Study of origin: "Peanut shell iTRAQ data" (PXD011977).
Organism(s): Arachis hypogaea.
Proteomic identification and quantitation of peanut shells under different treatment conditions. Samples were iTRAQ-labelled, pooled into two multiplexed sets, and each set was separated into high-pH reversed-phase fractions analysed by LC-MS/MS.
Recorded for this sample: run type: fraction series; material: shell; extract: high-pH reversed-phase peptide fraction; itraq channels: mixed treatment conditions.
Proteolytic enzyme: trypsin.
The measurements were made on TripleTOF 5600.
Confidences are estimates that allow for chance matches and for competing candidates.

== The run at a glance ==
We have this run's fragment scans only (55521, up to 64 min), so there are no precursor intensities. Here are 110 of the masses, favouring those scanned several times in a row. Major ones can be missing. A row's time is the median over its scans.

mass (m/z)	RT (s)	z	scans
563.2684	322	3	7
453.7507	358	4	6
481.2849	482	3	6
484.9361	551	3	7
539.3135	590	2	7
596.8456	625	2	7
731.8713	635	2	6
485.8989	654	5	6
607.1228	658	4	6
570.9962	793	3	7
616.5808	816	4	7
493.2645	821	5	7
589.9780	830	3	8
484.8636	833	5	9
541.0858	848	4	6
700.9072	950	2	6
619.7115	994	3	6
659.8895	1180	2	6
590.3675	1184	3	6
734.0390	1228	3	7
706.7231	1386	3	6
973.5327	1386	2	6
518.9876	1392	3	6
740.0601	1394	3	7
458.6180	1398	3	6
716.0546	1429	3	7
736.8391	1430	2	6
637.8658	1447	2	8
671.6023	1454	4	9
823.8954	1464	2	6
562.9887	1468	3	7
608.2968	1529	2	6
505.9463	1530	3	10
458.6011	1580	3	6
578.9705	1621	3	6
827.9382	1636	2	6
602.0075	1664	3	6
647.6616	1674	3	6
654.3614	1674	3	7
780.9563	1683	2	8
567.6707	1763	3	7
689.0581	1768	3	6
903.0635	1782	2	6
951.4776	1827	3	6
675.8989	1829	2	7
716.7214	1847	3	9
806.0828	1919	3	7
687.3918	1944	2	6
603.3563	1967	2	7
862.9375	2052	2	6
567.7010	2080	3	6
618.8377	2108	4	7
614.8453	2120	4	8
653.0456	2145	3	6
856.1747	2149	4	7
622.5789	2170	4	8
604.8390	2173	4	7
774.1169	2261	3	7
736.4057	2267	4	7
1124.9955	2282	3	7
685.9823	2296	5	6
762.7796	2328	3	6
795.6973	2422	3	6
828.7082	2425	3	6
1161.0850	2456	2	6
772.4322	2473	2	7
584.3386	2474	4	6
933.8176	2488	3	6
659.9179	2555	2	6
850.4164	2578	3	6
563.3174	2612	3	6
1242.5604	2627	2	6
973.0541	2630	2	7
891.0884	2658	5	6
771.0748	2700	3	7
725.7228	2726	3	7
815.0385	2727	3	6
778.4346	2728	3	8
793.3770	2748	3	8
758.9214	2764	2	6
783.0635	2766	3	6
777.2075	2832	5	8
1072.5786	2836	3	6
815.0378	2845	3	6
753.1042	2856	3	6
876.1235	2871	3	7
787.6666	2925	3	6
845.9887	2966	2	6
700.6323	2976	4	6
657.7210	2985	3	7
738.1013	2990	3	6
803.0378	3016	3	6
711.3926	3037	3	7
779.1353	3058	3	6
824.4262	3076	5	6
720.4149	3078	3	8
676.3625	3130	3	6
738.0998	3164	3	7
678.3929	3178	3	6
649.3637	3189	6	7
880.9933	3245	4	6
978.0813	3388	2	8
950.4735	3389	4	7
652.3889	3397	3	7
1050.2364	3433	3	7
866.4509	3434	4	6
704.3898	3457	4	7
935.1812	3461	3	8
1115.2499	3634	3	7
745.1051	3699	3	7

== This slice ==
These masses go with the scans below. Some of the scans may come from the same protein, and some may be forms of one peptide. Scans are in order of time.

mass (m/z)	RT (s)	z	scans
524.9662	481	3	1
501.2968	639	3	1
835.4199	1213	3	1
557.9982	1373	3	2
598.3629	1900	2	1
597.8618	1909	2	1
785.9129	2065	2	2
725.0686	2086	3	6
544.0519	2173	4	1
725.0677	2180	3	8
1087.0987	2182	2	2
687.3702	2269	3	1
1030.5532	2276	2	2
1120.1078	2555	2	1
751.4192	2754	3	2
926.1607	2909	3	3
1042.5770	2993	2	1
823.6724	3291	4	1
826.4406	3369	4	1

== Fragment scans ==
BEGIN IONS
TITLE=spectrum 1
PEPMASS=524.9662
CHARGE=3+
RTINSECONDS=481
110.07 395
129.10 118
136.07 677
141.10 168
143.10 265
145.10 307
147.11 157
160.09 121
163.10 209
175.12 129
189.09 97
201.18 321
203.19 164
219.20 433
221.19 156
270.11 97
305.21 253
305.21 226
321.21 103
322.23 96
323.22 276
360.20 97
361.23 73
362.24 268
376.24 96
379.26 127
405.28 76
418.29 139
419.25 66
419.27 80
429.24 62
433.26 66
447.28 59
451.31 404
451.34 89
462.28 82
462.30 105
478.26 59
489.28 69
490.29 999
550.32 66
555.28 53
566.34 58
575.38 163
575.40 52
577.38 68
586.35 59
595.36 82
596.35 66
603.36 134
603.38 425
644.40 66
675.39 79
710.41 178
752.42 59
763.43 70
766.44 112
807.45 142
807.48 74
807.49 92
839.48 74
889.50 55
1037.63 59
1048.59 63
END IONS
Peak assignments:
m/z 451.31: y1
m/z 595.36: y3
m/z 710.41: y4
m/z 807.45: y5
m/z 362.24: b1
m/z 490.29: b2
m/z 603.38: b3
m/z 766.44: b4
m/z 586.35: b3-17
m/z 462.30: a2
m/z 575.38: a3
m/z 136.07: imm. Y
m/z 305.21: intact tag
Possible identities: {"[+304.2054]-GQIYPDGSK[+304.2054]": "99%"}
Protein: Cytochrome f (petA, A0A191UJ85)

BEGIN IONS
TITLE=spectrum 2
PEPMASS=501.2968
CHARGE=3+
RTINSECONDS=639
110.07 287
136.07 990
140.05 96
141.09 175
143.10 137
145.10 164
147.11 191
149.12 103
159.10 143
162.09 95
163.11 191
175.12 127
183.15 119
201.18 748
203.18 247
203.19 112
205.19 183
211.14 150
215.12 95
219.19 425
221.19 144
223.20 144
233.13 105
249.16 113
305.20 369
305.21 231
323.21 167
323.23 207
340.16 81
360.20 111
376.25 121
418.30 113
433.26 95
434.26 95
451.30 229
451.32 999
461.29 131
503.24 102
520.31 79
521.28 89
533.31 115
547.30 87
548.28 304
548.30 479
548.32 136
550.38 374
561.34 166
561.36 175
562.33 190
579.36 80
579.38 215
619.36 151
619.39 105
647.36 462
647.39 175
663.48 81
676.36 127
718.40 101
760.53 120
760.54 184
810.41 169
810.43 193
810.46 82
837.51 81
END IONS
Peak assignments:
m/z 451.32: y1
m/z 579.38: y2
m/z 434.26: b1
m/z 548.30: b2
m/z 647.36: b3
m/z 810.43: b4
m/z 520.31: a2
m/z 619.36: a3
m/z 136.07: imm. Y
Possible identities: {"[+304.2054]-ENVYIQK[+304.2054]": "98%"}
Protein: ATPase inhibitor (Ahy_A09g041970, A0A445BEF3)

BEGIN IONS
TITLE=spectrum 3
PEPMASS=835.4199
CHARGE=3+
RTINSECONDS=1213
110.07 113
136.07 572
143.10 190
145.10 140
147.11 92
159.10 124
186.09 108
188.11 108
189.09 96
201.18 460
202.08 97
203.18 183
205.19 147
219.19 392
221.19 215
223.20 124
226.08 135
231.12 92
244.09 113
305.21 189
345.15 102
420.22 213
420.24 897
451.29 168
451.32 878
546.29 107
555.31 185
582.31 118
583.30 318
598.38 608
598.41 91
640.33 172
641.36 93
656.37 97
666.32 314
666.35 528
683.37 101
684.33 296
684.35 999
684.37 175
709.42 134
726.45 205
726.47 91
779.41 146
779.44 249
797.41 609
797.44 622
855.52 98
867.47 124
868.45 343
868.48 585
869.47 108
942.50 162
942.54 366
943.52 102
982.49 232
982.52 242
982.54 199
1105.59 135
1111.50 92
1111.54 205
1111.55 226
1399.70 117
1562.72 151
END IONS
Peak assignments:
m/z 451.32: y1
m/z 598.38: y2
m/z 726.45: y3
m/z 1105.59: y6
m/z 420.24: b1
m/z 583.30: b2
m/z 684.35: b3
m/z 797.44: b4
m/z 868.48: b5
m/z 982.52: b6
m/z 1111.55: b7
m/z 1562.72: b11
m/z 709.42: y3-17
m/z 666.35: b3-18
m/z 779.41: b4-18
m/z 555.31: a2
m/z 186.09: internal AN
m/z 136.07: imm. Y
m/z 305.21: intact tag
Possible identities: {"[+304.2054]-DYTIANESSNYSEQFK[+304.2054]": "99%"}
Protein: PI31 proteasome regulator N-terminal domain-containing protein (Ahy_B02g060867, A0A445AJK6)

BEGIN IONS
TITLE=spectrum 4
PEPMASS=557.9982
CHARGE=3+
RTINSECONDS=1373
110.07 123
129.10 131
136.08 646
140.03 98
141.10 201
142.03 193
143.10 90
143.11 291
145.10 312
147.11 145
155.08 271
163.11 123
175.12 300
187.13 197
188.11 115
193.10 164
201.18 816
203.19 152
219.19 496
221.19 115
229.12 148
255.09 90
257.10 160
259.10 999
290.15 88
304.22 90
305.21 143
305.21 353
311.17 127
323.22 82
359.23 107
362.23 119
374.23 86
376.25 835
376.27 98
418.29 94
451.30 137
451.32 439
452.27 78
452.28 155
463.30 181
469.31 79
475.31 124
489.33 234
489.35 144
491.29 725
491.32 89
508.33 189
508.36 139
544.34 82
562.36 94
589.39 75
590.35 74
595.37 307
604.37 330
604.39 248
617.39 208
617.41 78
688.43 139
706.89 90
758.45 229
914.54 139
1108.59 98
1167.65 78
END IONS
Peak assignments:
m/z 451.32: y1
m/z 508.33: y2
m/z 595.37: y3
m/z 491.29: b1
m/z 604.37: b2
m/z 758.45: b4
m/z 914.54: b6
m/z 491.32: y2-17
m/z 463.30: a1
m/z 136.08: imm. Y
m/z 305.21: intact tag
Possible identities: {"[+304.2054]-WIPGVGYSGK[+304.2054]": "99%"}
Protein: Uncharacterized protein (Ahy_A09g042154, A0A445BEX1)

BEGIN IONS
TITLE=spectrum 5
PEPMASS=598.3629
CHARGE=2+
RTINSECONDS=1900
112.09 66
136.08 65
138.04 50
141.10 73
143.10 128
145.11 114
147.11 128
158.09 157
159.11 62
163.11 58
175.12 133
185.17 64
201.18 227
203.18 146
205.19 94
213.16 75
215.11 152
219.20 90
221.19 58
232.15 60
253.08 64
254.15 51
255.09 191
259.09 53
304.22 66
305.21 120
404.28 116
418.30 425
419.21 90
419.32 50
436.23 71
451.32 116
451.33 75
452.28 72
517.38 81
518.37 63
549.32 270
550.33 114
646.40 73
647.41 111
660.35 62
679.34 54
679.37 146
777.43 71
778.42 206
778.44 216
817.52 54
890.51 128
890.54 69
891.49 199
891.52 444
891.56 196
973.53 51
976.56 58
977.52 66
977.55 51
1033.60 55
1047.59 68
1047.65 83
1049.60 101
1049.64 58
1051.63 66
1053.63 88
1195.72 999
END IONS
Peak assignments:
m/z 175.12: y1
m/z 436.23: y4
m/z 549.32: y5
m/z 777.43: y7
m/z 418.30: b1
m/z 646.40: b3
m/z 158.09: y1-17
m/z 215.11: y2-17
m/z 660.35: y6-18
m/z 112.09: imm. R-17
m/z 305.21: intact tag
m/z 647.41: b3 iso1
Possible identities: {"[+304.2054]-LVELGFGR with an M+1 precursor": "95%"}
Protein: DNA damage-inducible protein 1 (Ahy_B01g051988, A0A445AN92)

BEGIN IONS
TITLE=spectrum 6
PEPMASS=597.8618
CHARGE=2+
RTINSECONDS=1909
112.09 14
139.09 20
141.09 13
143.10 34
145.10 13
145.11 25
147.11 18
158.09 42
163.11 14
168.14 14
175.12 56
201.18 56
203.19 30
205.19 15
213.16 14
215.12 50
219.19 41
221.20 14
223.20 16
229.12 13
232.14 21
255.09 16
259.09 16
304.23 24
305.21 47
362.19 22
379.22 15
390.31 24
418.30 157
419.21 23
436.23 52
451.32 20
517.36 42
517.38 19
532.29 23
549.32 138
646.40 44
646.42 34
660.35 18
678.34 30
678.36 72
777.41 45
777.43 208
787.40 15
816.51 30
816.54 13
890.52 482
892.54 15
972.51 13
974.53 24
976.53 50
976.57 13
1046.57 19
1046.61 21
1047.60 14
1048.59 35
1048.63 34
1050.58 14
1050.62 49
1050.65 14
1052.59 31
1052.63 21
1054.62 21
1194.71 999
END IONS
Peak assignments:
m/z 175.12: y1
m/z 232.14: y2
m/z 436.23: y4
m/z 549.32: y5
m/z 678.36: y6
m/z 777.43: y7
m/z 418.30: b1
m/z 517.36: b2
m/z 646.40: b3
m/z 816.51: b5
m/z 158.09: y1-17
m/z 215.12: y2-17
m/z 362.19: y3-17
m/z 419.21: y4-17
m/z 532.29: y5-17
m/z 660.35: y6-18
m/z 390.31: a1
m/z 1194.71: p
m/z 112.09: imm. R-17
m/z 305.21: intact tag
Possible identities: {"[+304.2054]-LVELGFGR": "99%"}
Protein: DNA damage-inducible protein 1 (Ahy_B01g051988, A0A445AN92)

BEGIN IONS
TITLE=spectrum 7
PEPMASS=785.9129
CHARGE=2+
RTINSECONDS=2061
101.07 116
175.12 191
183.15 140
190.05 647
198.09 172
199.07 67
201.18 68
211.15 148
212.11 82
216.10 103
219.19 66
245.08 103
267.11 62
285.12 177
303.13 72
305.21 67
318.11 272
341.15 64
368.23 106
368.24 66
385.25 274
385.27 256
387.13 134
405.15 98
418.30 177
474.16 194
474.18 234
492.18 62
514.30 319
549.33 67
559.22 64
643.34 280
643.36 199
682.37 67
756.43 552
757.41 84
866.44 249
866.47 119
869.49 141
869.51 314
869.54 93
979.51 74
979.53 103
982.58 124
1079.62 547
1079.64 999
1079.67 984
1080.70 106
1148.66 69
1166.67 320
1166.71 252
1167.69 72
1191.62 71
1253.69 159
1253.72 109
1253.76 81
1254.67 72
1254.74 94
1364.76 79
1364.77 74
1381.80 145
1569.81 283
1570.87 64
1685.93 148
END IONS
Peak assignments:
m/z 175.12: y1
m/z 385.25: y3
m/z 514.30: y4
m/z 643.34: y5
m/z 756.43: y6
m/z 869.51: y7
m/z 982.58: y8
m/z 1079.64: y9
m/z 1166.67: y10
m/z 1253.72: y11
m/z 190.05: b1
m/z 318.11: b2
m/z 405.15: b3
m/z 492.18: b4
m/z 368.23: y3-17
m/z 1148.66: y10-18
m/z 1364.76: y12-17
m/z 682.37: y12-18^2+
m/z 341.15: b3-64
m/z 387.13: b3-18
m/z 474.16: b4-18
m/z 183.15: internal PL-28
m/z 198.09: internal QS-18
m/z 211.15: internal PL
m/z 216.10: internal QS
m/z 101.07: imm. Q
Possible identities: {"[+42.0106]-M[+15.9949]QSSPLLLEEPIR": "99%"}
Protein: Pyruvate kinase (Ahy_B02g059973, A0A445AHK9)

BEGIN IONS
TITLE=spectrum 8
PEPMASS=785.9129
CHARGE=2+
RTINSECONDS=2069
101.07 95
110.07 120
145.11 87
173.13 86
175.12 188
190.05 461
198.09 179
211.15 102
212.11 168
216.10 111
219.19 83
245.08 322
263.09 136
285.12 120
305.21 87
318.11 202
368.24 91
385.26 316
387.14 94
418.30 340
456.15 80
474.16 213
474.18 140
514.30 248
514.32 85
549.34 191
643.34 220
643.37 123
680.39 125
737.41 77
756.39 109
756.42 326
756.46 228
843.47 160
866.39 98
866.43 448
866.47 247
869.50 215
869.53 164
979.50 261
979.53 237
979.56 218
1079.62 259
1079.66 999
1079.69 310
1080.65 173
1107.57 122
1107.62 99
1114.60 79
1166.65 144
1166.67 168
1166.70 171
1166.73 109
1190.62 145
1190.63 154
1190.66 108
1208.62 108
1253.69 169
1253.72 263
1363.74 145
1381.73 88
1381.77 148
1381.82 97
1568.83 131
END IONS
Same precursor as scan 7 and at about the same time. Recurring here: scan 7's y3, y4, y5, y6, y7, y9, y10 and y11.
Peak assignments:
m/z 175.12: y1
m/z 385.26: y3
m/z 514.30: y4
m/z 643.34: y5
m/z 756.42: y6
m/z 869.50: y7
m/z 1079.66: y9
m/z 1166.67: y10
m/z 1253.72: y11
m/z 1381.77: y12
m/z 190.05: b1
m/z 318.11: b2
m/z 1363.74: y12-18
m/z 387.14: b3-18
m/z 474.16: b4-18
m/z 101.07: imm. Q
Possible identities: {"[+42.0106]-M[+15.9949]QSSPLLLEEPIR": "99%"}
Protein: Pyruvate kinase (Ahy_B02g059973, A0A445AHK9)

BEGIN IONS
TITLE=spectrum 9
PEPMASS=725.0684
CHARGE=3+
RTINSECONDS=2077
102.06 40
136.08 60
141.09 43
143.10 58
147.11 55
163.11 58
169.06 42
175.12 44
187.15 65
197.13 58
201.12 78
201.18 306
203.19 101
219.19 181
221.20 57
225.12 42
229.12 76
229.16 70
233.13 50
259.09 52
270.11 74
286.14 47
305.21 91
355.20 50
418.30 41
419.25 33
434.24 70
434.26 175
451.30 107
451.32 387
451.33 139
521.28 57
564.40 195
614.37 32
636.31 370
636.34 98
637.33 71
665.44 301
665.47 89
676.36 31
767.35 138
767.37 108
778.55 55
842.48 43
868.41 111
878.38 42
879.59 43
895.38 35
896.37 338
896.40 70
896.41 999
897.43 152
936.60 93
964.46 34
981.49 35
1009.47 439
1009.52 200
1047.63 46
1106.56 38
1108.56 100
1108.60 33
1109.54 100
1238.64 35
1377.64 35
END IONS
Peak assignments:
m/z 451.32: y1
m/z 564.40: y2
m/z 665.44: y3
m/z 879.59: y5
m/z 936.60: y6
m/z 434.26: b1
m/z 636.31: b3
m/z 767.35: b4
m/z 896.40: b5
m/z 1009.47: b6
m/z 1108.56: b7
m/z 1047.63: y7-18
m/z 878.38: b5-18
m/z 1377.64: b10-18
m/z 868.41: a5
m/z 981.49: a6
m/z 286.14: internal VEG
Possible identities: {"[+304.2054]-ESDMEIVEGTITLK[+304.2054]": "99%"}
Protein: 2-alkenal reductase (NADP(+)-dependent) (Ahy_B09g095472, A0A444XES3)

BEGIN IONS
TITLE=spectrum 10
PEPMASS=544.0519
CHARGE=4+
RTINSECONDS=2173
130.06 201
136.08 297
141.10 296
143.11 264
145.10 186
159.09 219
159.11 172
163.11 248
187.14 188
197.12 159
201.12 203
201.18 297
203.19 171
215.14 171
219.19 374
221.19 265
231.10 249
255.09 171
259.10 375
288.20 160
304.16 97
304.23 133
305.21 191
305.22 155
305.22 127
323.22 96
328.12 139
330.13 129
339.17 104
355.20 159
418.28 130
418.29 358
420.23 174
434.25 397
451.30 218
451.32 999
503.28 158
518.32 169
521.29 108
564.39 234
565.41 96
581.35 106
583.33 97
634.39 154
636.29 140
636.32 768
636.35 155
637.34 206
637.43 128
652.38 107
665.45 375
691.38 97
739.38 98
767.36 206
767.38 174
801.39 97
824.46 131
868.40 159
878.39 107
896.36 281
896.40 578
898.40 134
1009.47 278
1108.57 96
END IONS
Same neutral mass as scan 9, at another charge, but 2 min later. The peaks in common include that scan's b3, b4, b5, b6, b7, y1, y2 and y3.
Peak assignments:
m/z 451.32: y1
m/z 564.39: y2
m/z 665.45: y3
m/z 434.25: b1
m/z 521.29: b2
m/z 636.32: b3
m/z 767.36: b4
m/z 896.40: b5
m/z 1009.47: b6
m/z 1108.57: b7
m/z 503.28: b2-18
m/z 878.39: b5-18
m/z 305.22: intact tag
Possible identities: {"[+304.2054]-ESDMEIVEGTITLK[+304.2054]": "99%"}
Protein: 2-alkenal reductase (NADP(+)-dependent) (Ahy_B09g095472, A0A444XES3)

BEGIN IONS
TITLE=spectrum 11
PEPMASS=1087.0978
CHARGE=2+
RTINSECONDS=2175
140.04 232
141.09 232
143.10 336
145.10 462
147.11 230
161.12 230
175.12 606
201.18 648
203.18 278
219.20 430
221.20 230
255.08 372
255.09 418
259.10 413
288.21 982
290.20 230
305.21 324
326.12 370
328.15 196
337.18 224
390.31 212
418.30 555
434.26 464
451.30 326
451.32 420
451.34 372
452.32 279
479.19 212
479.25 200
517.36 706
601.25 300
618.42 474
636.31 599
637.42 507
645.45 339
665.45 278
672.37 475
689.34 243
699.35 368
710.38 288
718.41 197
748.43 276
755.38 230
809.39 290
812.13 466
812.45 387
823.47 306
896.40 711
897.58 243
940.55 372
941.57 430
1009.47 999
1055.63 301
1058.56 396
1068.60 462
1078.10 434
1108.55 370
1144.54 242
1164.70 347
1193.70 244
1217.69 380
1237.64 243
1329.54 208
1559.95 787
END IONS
Same neutral mass as scan 9, at another charge, but 2 min later. Recurring here: that scan's b1, b3, b5, b6, b7, y1 and y3.
Peak assignments:
m/z 451.32: y1
m/z 665.45: y3
m/z 1164.70: y8
m/z 434.26: b1
m/z 636.31: b3
m/z 896.40: b5
m/z 1009.47: b6
m/z 1108.55: b7
m/z 1078.10: p-18^2+
Possible identities: {"[+304.2054]-ESDMEIVEGTITLK[+304.2054]": "99%"}
Protein: 2-alkenal reductase (NADP(+)-dependent) (Ahy_B09g095472, A0A444XES3)

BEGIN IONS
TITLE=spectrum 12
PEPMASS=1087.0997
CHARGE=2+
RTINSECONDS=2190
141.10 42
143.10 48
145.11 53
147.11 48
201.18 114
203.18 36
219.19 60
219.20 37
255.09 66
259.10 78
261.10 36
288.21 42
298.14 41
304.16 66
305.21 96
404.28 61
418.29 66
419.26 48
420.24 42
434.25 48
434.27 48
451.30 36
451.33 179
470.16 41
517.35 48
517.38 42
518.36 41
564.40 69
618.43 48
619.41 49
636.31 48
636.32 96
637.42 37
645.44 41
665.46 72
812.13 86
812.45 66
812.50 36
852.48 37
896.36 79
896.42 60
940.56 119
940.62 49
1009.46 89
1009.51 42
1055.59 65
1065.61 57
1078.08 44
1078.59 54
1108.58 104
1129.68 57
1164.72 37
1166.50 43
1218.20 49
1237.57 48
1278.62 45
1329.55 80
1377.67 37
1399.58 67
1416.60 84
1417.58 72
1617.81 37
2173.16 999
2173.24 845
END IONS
Same neutral mass as scan 9, at another charge, but 2 min later. Shared peaks include scan 9's b3, b6, y1, y2 and y3.
Peak assignments:
m/z 451.33: y1
m/z 564.40: y2
m/z 665.46: y3
m/z 1164.72: y8
m/z 434.25: b1
m/z 636.32: b3
m/z 1009.46: b6
m/z 1237.57: b8
m/z 1377.67: b10-18
m/z 1078.08: p-18^2+
m/z 1078.59: p-17^2+
m/z 305.21: intact tag
Possible identities: {"[+304.2054]-ESDMEIVEGTITLK[+304.2054]": "90%"}
Protein: 2-alkenal reductase (NADP(+)-dependent) (Ahy_B09g095472, A0A444XES3)

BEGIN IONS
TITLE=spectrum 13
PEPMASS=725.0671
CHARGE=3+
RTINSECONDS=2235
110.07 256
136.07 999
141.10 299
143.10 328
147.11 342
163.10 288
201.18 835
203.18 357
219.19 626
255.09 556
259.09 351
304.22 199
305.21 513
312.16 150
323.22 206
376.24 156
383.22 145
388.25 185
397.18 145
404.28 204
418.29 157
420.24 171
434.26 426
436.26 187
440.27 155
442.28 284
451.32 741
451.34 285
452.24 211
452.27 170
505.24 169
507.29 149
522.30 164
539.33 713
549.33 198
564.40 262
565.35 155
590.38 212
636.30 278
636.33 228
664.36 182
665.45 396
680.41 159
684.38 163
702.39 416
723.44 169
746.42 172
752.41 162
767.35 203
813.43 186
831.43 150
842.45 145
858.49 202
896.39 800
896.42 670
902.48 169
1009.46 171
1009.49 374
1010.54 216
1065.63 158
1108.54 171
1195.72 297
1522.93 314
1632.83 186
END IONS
The same neutral mass as scan 10, in a different charge state. Shared peaks include that scan's b1, b4, b5, b6, y1, y2 and y3.
Peak assignments:
m/z 451.32: y1
m/z 564.40: y2
m/z 665.45: y3
m/z 1065.63: y7
m/z 434.26: b1
m/z 767.35: b4
m/z 896.39: b5
m/z 1009.49: b6
m/z 1108.54: b7
m/z 305.21: intact tag
Possible identities: {"[+304.2054]-ESDMEIVEGTITLK[+304.2054]": "99%"}
Protein: 2-alkenal reductase (NADP(+)-dependent) (Ahy_B09g095472, A0A444XES3)

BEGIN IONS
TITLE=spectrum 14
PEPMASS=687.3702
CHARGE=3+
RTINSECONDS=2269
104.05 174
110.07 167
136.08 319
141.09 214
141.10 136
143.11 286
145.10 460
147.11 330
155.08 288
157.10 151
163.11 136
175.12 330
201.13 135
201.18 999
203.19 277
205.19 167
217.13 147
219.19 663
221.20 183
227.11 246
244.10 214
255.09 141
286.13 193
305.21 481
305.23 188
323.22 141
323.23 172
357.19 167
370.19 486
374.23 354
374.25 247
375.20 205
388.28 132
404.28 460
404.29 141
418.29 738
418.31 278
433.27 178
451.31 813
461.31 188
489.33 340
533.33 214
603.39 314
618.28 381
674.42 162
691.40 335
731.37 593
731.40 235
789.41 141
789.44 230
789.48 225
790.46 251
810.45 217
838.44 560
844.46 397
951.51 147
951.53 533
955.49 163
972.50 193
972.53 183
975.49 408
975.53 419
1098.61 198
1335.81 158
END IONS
Peak assignments:
m/z 175.12: y1
m/z 375.20: y3
m/z 618.28: y5
m/z 731.37: y6
m/z 844.46: y7
m/z 972.50: y8
m/z 418.29: b1
m/z 489.33: b2
m/z 603.39: b3
m/z 674.42: b4
m/z 789.44: b5
m/z 975.49: b7
m/z 357.19: y3-18
m/z 955.49: y8-17
m/z 305.21: intact tag
Possible identities: {"[+304.2054]-IANADADLQLLNEAER": "99%"}
Protein: PPIase cyclophilin-type domain-containing protein (Ahy_A06g030645, A0A445CWX6)

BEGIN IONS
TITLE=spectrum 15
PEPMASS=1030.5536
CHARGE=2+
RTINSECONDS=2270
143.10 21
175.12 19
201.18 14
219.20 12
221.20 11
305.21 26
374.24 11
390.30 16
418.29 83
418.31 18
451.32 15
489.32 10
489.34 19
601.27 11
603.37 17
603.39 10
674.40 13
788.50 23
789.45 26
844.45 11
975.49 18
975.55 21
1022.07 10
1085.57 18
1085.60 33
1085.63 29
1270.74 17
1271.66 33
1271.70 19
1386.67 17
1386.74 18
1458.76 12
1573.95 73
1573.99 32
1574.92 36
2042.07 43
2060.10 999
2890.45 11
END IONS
The same neutral mass as scan 14, at another charge and at about the same time. Recurring here: scan 14's b1, b2, b3, b5, b7, y1 and y7.
Peak assignments:
m/z 175.12: y1
m/z 844.45: y7
m/z 1085.60: y9
m/z 1271.66: y11
m/z 1386.67: y12
m/z 418.29: b1
m/z 489.34: b2
m/z 603.37: b3
m/z 789.45: b5
m/z 975.49: b7
m/z 601.27: y5-17
m/z 390.30: a1
m/z 2060.10: p
m/z 305.21: intact tag
Possible identities: {"[+304.2054]-IANADADLQLLNEAER": "99%"}
Protein: PPIase cyclophilin-type domain-containing protein (Ahy_A06g030645, A0A445CWX6)

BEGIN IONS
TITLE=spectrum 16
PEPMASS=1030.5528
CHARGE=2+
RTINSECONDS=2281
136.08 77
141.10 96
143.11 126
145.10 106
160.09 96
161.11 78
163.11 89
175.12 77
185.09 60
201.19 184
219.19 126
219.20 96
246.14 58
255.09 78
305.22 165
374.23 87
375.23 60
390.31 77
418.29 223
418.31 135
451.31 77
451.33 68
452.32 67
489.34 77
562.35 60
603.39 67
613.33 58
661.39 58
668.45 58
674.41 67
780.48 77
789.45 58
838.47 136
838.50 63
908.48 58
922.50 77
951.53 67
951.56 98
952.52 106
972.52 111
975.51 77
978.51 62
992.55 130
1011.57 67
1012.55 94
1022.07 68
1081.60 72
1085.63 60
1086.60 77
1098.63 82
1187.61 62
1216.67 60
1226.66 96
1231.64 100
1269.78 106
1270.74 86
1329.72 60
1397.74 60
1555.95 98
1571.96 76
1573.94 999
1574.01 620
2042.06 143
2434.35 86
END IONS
Same precursor as scan 15 and at about the same time. Recurring here: that scan's b1, b2, b3, b5, b7 and y1.
Peak assignments:
m/z 175.12: y1
m/z 972.52: y8
m/z 418.29: b1
m/z 489.34: b2
m/z 603.39: b3
m/z 674.41: b4
m/z 789.45: b5
m/z 975.51: b7
m/z 1329.72: b10
m/z 390.31: a1
Possible identities: {"[+304.2054]-IANADADLQLLNEAER": "90%"}
Protein: PPIase cyclophilin-type domain-containing protein (Ahy_A06g030645, A0A445CWX6)

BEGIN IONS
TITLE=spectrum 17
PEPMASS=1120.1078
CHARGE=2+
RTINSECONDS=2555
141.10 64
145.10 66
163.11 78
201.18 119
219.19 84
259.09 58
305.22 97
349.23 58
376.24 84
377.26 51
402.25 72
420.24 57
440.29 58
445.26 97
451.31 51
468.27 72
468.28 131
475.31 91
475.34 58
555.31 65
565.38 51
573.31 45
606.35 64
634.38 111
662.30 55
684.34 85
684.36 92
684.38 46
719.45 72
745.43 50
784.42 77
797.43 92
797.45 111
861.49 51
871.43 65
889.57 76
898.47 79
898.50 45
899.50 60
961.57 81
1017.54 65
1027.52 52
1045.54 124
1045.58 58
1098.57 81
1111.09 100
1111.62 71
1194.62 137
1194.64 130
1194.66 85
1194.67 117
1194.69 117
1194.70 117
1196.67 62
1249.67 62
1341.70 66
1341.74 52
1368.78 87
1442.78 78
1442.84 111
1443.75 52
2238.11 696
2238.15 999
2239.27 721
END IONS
Peak assignments:
m/z 871.43: y8
m/z 1194.64: y11
m/z 1341.70: y12
m/z 1442.78: y13
m/z 468.27: b1
m/z 555.31: b2
m/z 684.36: b3
m/z 797.43: b4
m/z 898.47: b5
m/z 1045.54: b6
m/z 1368.78: b9
m/z 1027.52: b6-18
m/z 1111.09: p-18^2+
Possible identities: {"[+304.2054]-YSEITFPILSPNPATER": "90%"}
Protein: Cytochrome f (petA, A0A191UJ85)

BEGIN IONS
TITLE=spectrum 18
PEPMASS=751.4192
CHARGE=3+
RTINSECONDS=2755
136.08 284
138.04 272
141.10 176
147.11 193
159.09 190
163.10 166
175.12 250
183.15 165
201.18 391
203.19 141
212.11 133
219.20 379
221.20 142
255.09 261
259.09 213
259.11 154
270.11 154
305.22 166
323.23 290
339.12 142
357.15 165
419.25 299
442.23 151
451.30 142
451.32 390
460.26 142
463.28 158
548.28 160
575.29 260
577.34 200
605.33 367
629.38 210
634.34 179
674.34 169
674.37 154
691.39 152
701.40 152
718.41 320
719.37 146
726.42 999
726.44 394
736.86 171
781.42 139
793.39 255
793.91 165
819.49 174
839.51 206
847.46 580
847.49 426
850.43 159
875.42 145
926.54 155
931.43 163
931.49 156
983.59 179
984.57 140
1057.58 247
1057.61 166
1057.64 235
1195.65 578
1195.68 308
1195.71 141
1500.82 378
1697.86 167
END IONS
Peak assignments:
m/z 175.12: y1
m/z 629.38: y5
m/z 726.42: y6
m/z 839.51: y7
m/z 926.54: y8
m/z 1195.65: y11
m/z 419.25: b1
m/z 605.33: b2
m/z 718.41: b3
m/z 847.46: b4
m/z 1057.61: b6
m/z 701.40: b3-17
m/z 577.34: a2
m/z 270.11: internal PDG
m/z 159.09: imm. W
Possible identities: {"[+304.2054]-NWLEPLPDGSLPNINIR": "99%"}
Protein: TFIIS N-terminal domain-containing protein (Ahy_B05g077086, A0A444Z4C8)

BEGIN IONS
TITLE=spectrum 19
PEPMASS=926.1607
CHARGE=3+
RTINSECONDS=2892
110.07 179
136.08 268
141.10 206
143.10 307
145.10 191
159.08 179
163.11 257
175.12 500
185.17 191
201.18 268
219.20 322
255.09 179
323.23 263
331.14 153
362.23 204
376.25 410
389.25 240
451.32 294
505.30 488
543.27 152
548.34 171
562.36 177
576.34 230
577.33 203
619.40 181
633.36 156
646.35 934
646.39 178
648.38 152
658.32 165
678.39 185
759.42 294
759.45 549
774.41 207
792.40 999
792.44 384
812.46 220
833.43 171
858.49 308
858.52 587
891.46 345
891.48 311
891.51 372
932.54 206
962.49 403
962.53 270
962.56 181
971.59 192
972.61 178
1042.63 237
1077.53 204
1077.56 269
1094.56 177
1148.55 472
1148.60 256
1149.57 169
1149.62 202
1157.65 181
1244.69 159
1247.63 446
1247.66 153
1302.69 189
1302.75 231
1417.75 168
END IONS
Peak assignments:
m/z 389.25: y3
m/z 646.35: y6
m/z 858.49: y8
m/z 971.59: y9
m/z 1042.63: y10
m/z 1157.65: y11
m/z 1244.69: y12
m/z 376.25: b1
m/z 505.30: b2
m/z 576.34: b3
m/z 792.40: b5
m/z 891.48: b6
m/z 962.49: b7
m/z 1077.53: b8
m/z 1148.55: b9
m/z 1247.63: b10
m/z 548.34: a3
Possible identities: {"[+304.2054]-AEATDVAN[+0.9840]AVLDGSDAIVLGAETLR": "98%"}
Protein: Pyruvate kinase (Ahy_B02g059973, A0A445AHK9)

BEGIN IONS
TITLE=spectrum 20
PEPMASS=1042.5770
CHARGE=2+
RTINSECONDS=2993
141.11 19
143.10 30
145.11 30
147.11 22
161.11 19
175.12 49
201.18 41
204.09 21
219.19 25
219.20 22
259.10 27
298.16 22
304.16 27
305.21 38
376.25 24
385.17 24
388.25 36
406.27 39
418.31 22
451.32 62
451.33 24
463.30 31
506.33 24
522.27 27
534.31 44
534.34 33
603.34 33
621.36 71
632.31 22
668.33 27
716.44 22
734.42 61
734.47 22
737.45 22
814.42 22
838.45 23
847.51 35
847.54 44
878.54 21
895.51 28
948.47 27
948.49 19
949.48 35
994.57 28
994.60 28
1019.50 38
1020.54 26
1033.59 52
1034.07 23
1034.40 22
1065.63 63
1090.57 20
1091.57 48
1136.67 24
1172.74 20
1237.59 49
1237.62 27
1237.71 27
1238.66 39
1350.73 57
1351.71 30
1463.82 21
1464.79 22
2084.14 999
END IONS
Peak assignments:
m/z 304.16: y2
m/z 522.27: y4
m/z 948.47: y8
m/z 1019.50: y9
m/z 1090.57: y10
m/z 1237.62: y11
m/z 1350.73: y12
m/z 1463.82: y13
m/z 406.27: b1
m/z 534.31: b3
m/z 621.36: b4
m/z 734.42: b5
m/z 847.51: b6
m/z 994.60: b7
m/z 1065.63: b8
m/z 1136.67: b9
m/z 603.34: b4-18
m/z 506.33: a3
m/z 1033.59: p-18^2+
m/z 1034.07: p-17^2+
m/z 2084.14: p
m/z 305.21: intact tag
Possible identities: {"[+304.2054]-TGASIIFAAPLSEFAER": "99%"}
Protein: K Homology domain-containing protein (Ahy_Scaffold1g107488, A0A444WW56)

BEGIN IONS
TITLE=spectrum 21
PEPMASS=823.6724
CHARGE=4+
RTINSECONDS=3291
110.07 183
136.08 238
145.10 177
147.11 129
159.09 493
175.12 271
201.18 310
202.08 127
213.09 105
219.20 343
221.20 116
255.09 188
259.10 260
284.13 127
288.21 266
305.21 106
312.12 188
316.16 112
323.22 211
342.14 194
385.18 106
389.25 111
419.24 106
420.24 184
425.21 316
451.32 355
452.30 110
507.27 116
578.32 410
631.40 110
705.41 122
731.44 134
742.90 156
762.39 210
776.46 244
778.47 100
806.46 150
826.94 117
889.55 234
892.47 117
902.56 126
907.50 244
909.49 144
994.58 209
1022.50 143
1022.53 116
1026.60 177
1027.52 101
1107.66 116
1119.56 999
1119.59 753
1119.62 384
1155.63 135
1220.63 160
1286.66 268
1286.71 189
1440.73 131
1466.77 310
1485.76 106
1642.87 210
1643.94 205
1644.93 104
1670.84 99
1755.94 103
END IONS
Peak assignments:
m/z 175.12: y1
m/z 288.21: y2
m/z 389.25: y3
m/z 907.50: y7
m/z 1022.50: y8
m/z 1119.56: y9
m/z 1220.63: y10
m/z 420.24: b1
m/z 705.41: b4
m/z 776.46: b5
m/z 1026.60: b7
m/z 1155.63: b8
m/z 578.32: b8^2+
m/z 1286.66: b9
m/z 742.90: b11^2+
m/z 1670.84: b12
m/z 892.47: b13^2+
m/z 1466.77: b11-18
m/z 826.94: b12-18^2+
m/z 1027.52: b16-18^2+
m/z 1642.87: a12
m/z 110.07: imm. H
m/z 159.09: imm. W
Possible identities: {"[+304.2054]-DATIALHEMPTWLSNSTPDEFLETIR": "99%"}
Protein: Exocyst complex component Sec8 (Ahy_B09g098885, A0A444XSD6)

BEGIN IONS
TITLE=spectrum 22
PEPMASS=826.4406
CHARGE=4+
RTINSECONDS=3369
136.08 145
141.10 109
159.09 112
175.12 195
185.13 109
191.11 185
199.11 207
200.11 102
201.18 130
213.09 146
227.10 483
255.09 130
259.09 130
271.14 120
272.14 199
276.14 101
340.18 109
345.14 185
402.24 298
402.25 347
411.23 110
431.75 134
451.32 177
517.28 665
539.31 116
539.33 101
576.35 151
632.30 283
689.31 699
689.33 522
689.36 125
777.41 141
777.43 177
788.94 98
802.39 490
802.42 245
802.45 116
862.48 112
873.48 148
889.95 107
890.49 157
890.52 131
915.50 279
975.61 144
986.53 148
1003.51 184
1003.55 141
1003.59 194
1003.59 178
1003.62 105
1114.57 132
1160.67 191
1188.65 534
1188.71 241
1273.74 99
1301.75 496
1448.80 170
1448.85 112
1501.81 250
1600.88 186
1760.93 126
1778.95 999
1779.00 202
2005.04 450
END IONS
Peak assignments:
m/z 175.12: y1
m/z 402.25: y3
m/z 517.28: y4
m/z 632.30: y5
m/z 689.31: y6
m/z 915.50: y8
m/z 986.53: y9
m/z 1114.57: y10
m/z 576.35: b2
m/z 777.41: b4
m/z 890.49: b5
m/z 1003.59: b6
m/z 1188.65: b8
m/z 1301.75: b9
m/z 1448.80: b10
m/z 788.94: b11^2+
m/z 1778.95: b13
m/z 2005.04: b15
m/z 272.14: y2-17
m/z 873.48: b5-17
m/z 1760.93: b13-18
m/z 1160.67: a8
m/z 185.13: internal LA
m/z 199.11: internal PE-28
m/z 227.10: internal PE
m/z 276.14: internal FQ
m/z 411.23: internal PELA
Possible identities: {"[+304.2054]-RDSNLIGQLFQSDPELAQAILGN[+0.9840]DLNR": "99%"}
Protein: DNA damage-inducible protein 1 (Ahy_B01g051988, A0A445AN92)

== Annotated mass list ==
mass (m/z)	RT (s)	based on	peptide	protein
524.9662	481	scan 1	[+304.2054]-GQIYPDGSK[+304.2054]	petA
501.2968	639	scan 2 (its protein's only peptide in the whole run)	[+304.2054]-ENVYIQK[+304.2054]	ATPase inhibitor (A0A445BEF3) (rests on one peptide)
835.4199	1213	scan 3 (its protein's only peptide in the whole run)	[+304.2054]-DYTIANESSNYSEQFK[+304.2054]	PI31 proteasome regulator N-terminal domain-containing protein (A0A445AJK6) (rests on one peptide)
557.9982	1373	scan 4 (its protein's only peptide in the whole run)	[+304.2054]-WIPGVGYSGK[+304.2054]	Uncharacterized protein (A0A445BEX1) (rests on one peptide)
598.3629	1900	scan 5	[+304.2054]-LVELGFGR with an M+1 precursor	DNA damage-inducible protein 1 (A0A445AN92)
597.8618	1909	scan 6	[+304.2054]-LVELGFGR	DNA damage-inducible protein 1 (A0A445AN92)
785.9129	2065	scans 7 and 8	[+42.0106]-M[+15.9949]QSSPLLLEEPIR	Pyruvate kinase (A0A445AHK9)
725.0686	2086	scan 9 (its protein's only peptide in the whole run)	[+304.2054]-ESDMEIVEGTITLK[+304.2054]	2-alkenal reductase (NADP(+)-dependent) (A0A444XES3) (rests on one peptide)
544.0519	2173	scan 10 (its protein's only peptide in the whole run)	[+304.2054]-ESDMEIVEGTITLK[+304.2054]	2-alkenal reductase (NADP(+)-dependent) (A0A444XES3) (rests on one peptide)
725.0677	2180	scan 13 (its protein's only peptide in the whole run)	[+304.2054]-ESDMEIVEGTITLK[+304.2054]	2-alkenal reductase (NADP(+)-dependent) (A0A444XES3) (rests on one peptide)
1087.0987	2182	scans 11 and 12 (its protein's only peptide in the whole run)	[+304.2054]-ESDMEIVEGTITLK[+304.2054]	2-alkenal reductase (NADP(+)-dependent) (A0A444XES3) (rests on one peptide)
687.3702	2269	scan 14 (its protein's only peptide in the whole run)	[+304.2054]-IANADADLQLLNEAER	PPIase cyclophilin-type domain-containing protein (A0A445CWX6) (rests on one peptide)
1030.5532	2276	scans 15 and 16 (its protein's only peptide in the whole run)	[+304.2054]-IANADADLQLLNEAER	PPIase cyclophilin-type domain-containing protein (A0A445CWX6) (rests on one peptide)
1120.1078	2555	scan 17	[+304.2054]-YSEITFPILSPNPATER	petA
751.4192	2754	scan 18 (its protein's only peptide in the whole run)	[+304.2054]-NWLEPLPDGSLPNINIR	TFIIS N-terminal domain-containing protein (A0A444Z4C8) (rests on one peptide)
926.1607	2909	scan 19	[+304.2054]-AEATDVAN[+0.9840]AVLDGSDAIVLGAETLR	Pyruvate kinase (A0A445AHK9)
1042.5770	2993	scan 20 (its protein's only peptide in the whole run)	[+304.2054]-TGASIIFAAPLSEFAER	K Homology domain-containing protein (A0A444WW56) (rests on one peptide)
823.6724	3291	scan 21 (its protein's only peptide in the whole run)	[+304.2054]-DATIALHEMPTWLSNSTPDEFLETIR	Exocyst complex component Sec8 (A0A444XSD6) (rests on one peptide)
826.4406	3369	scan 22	[+304.2054]-RDSNLIGQLFQSDPELAQAILGN[+0.9840]DLNR	DNA damage-inducible protein 1 (A0A445AN92)

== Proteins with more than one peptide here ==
- Scans 1 and 17: 2 peptides of Cytochrome f (petA, A0A191UJ85). These scans cover residues 158-174 and 192-200 of its 320 residues.
- Scans 5, 6 and 22: 2 peptides of DNA damage-inducible protein 1 (Ahy_B01g051988, A0A445AN92). These scans cover residues 111-137 and 382-389 of its 413 residues.
- Scans 7, 8 and 19: 2 peptides of Pyruvate kinase (Ahy_B02g059973, A0A445AHK9). These scans cover residues 1-13 and 328-352 of its 563 residues.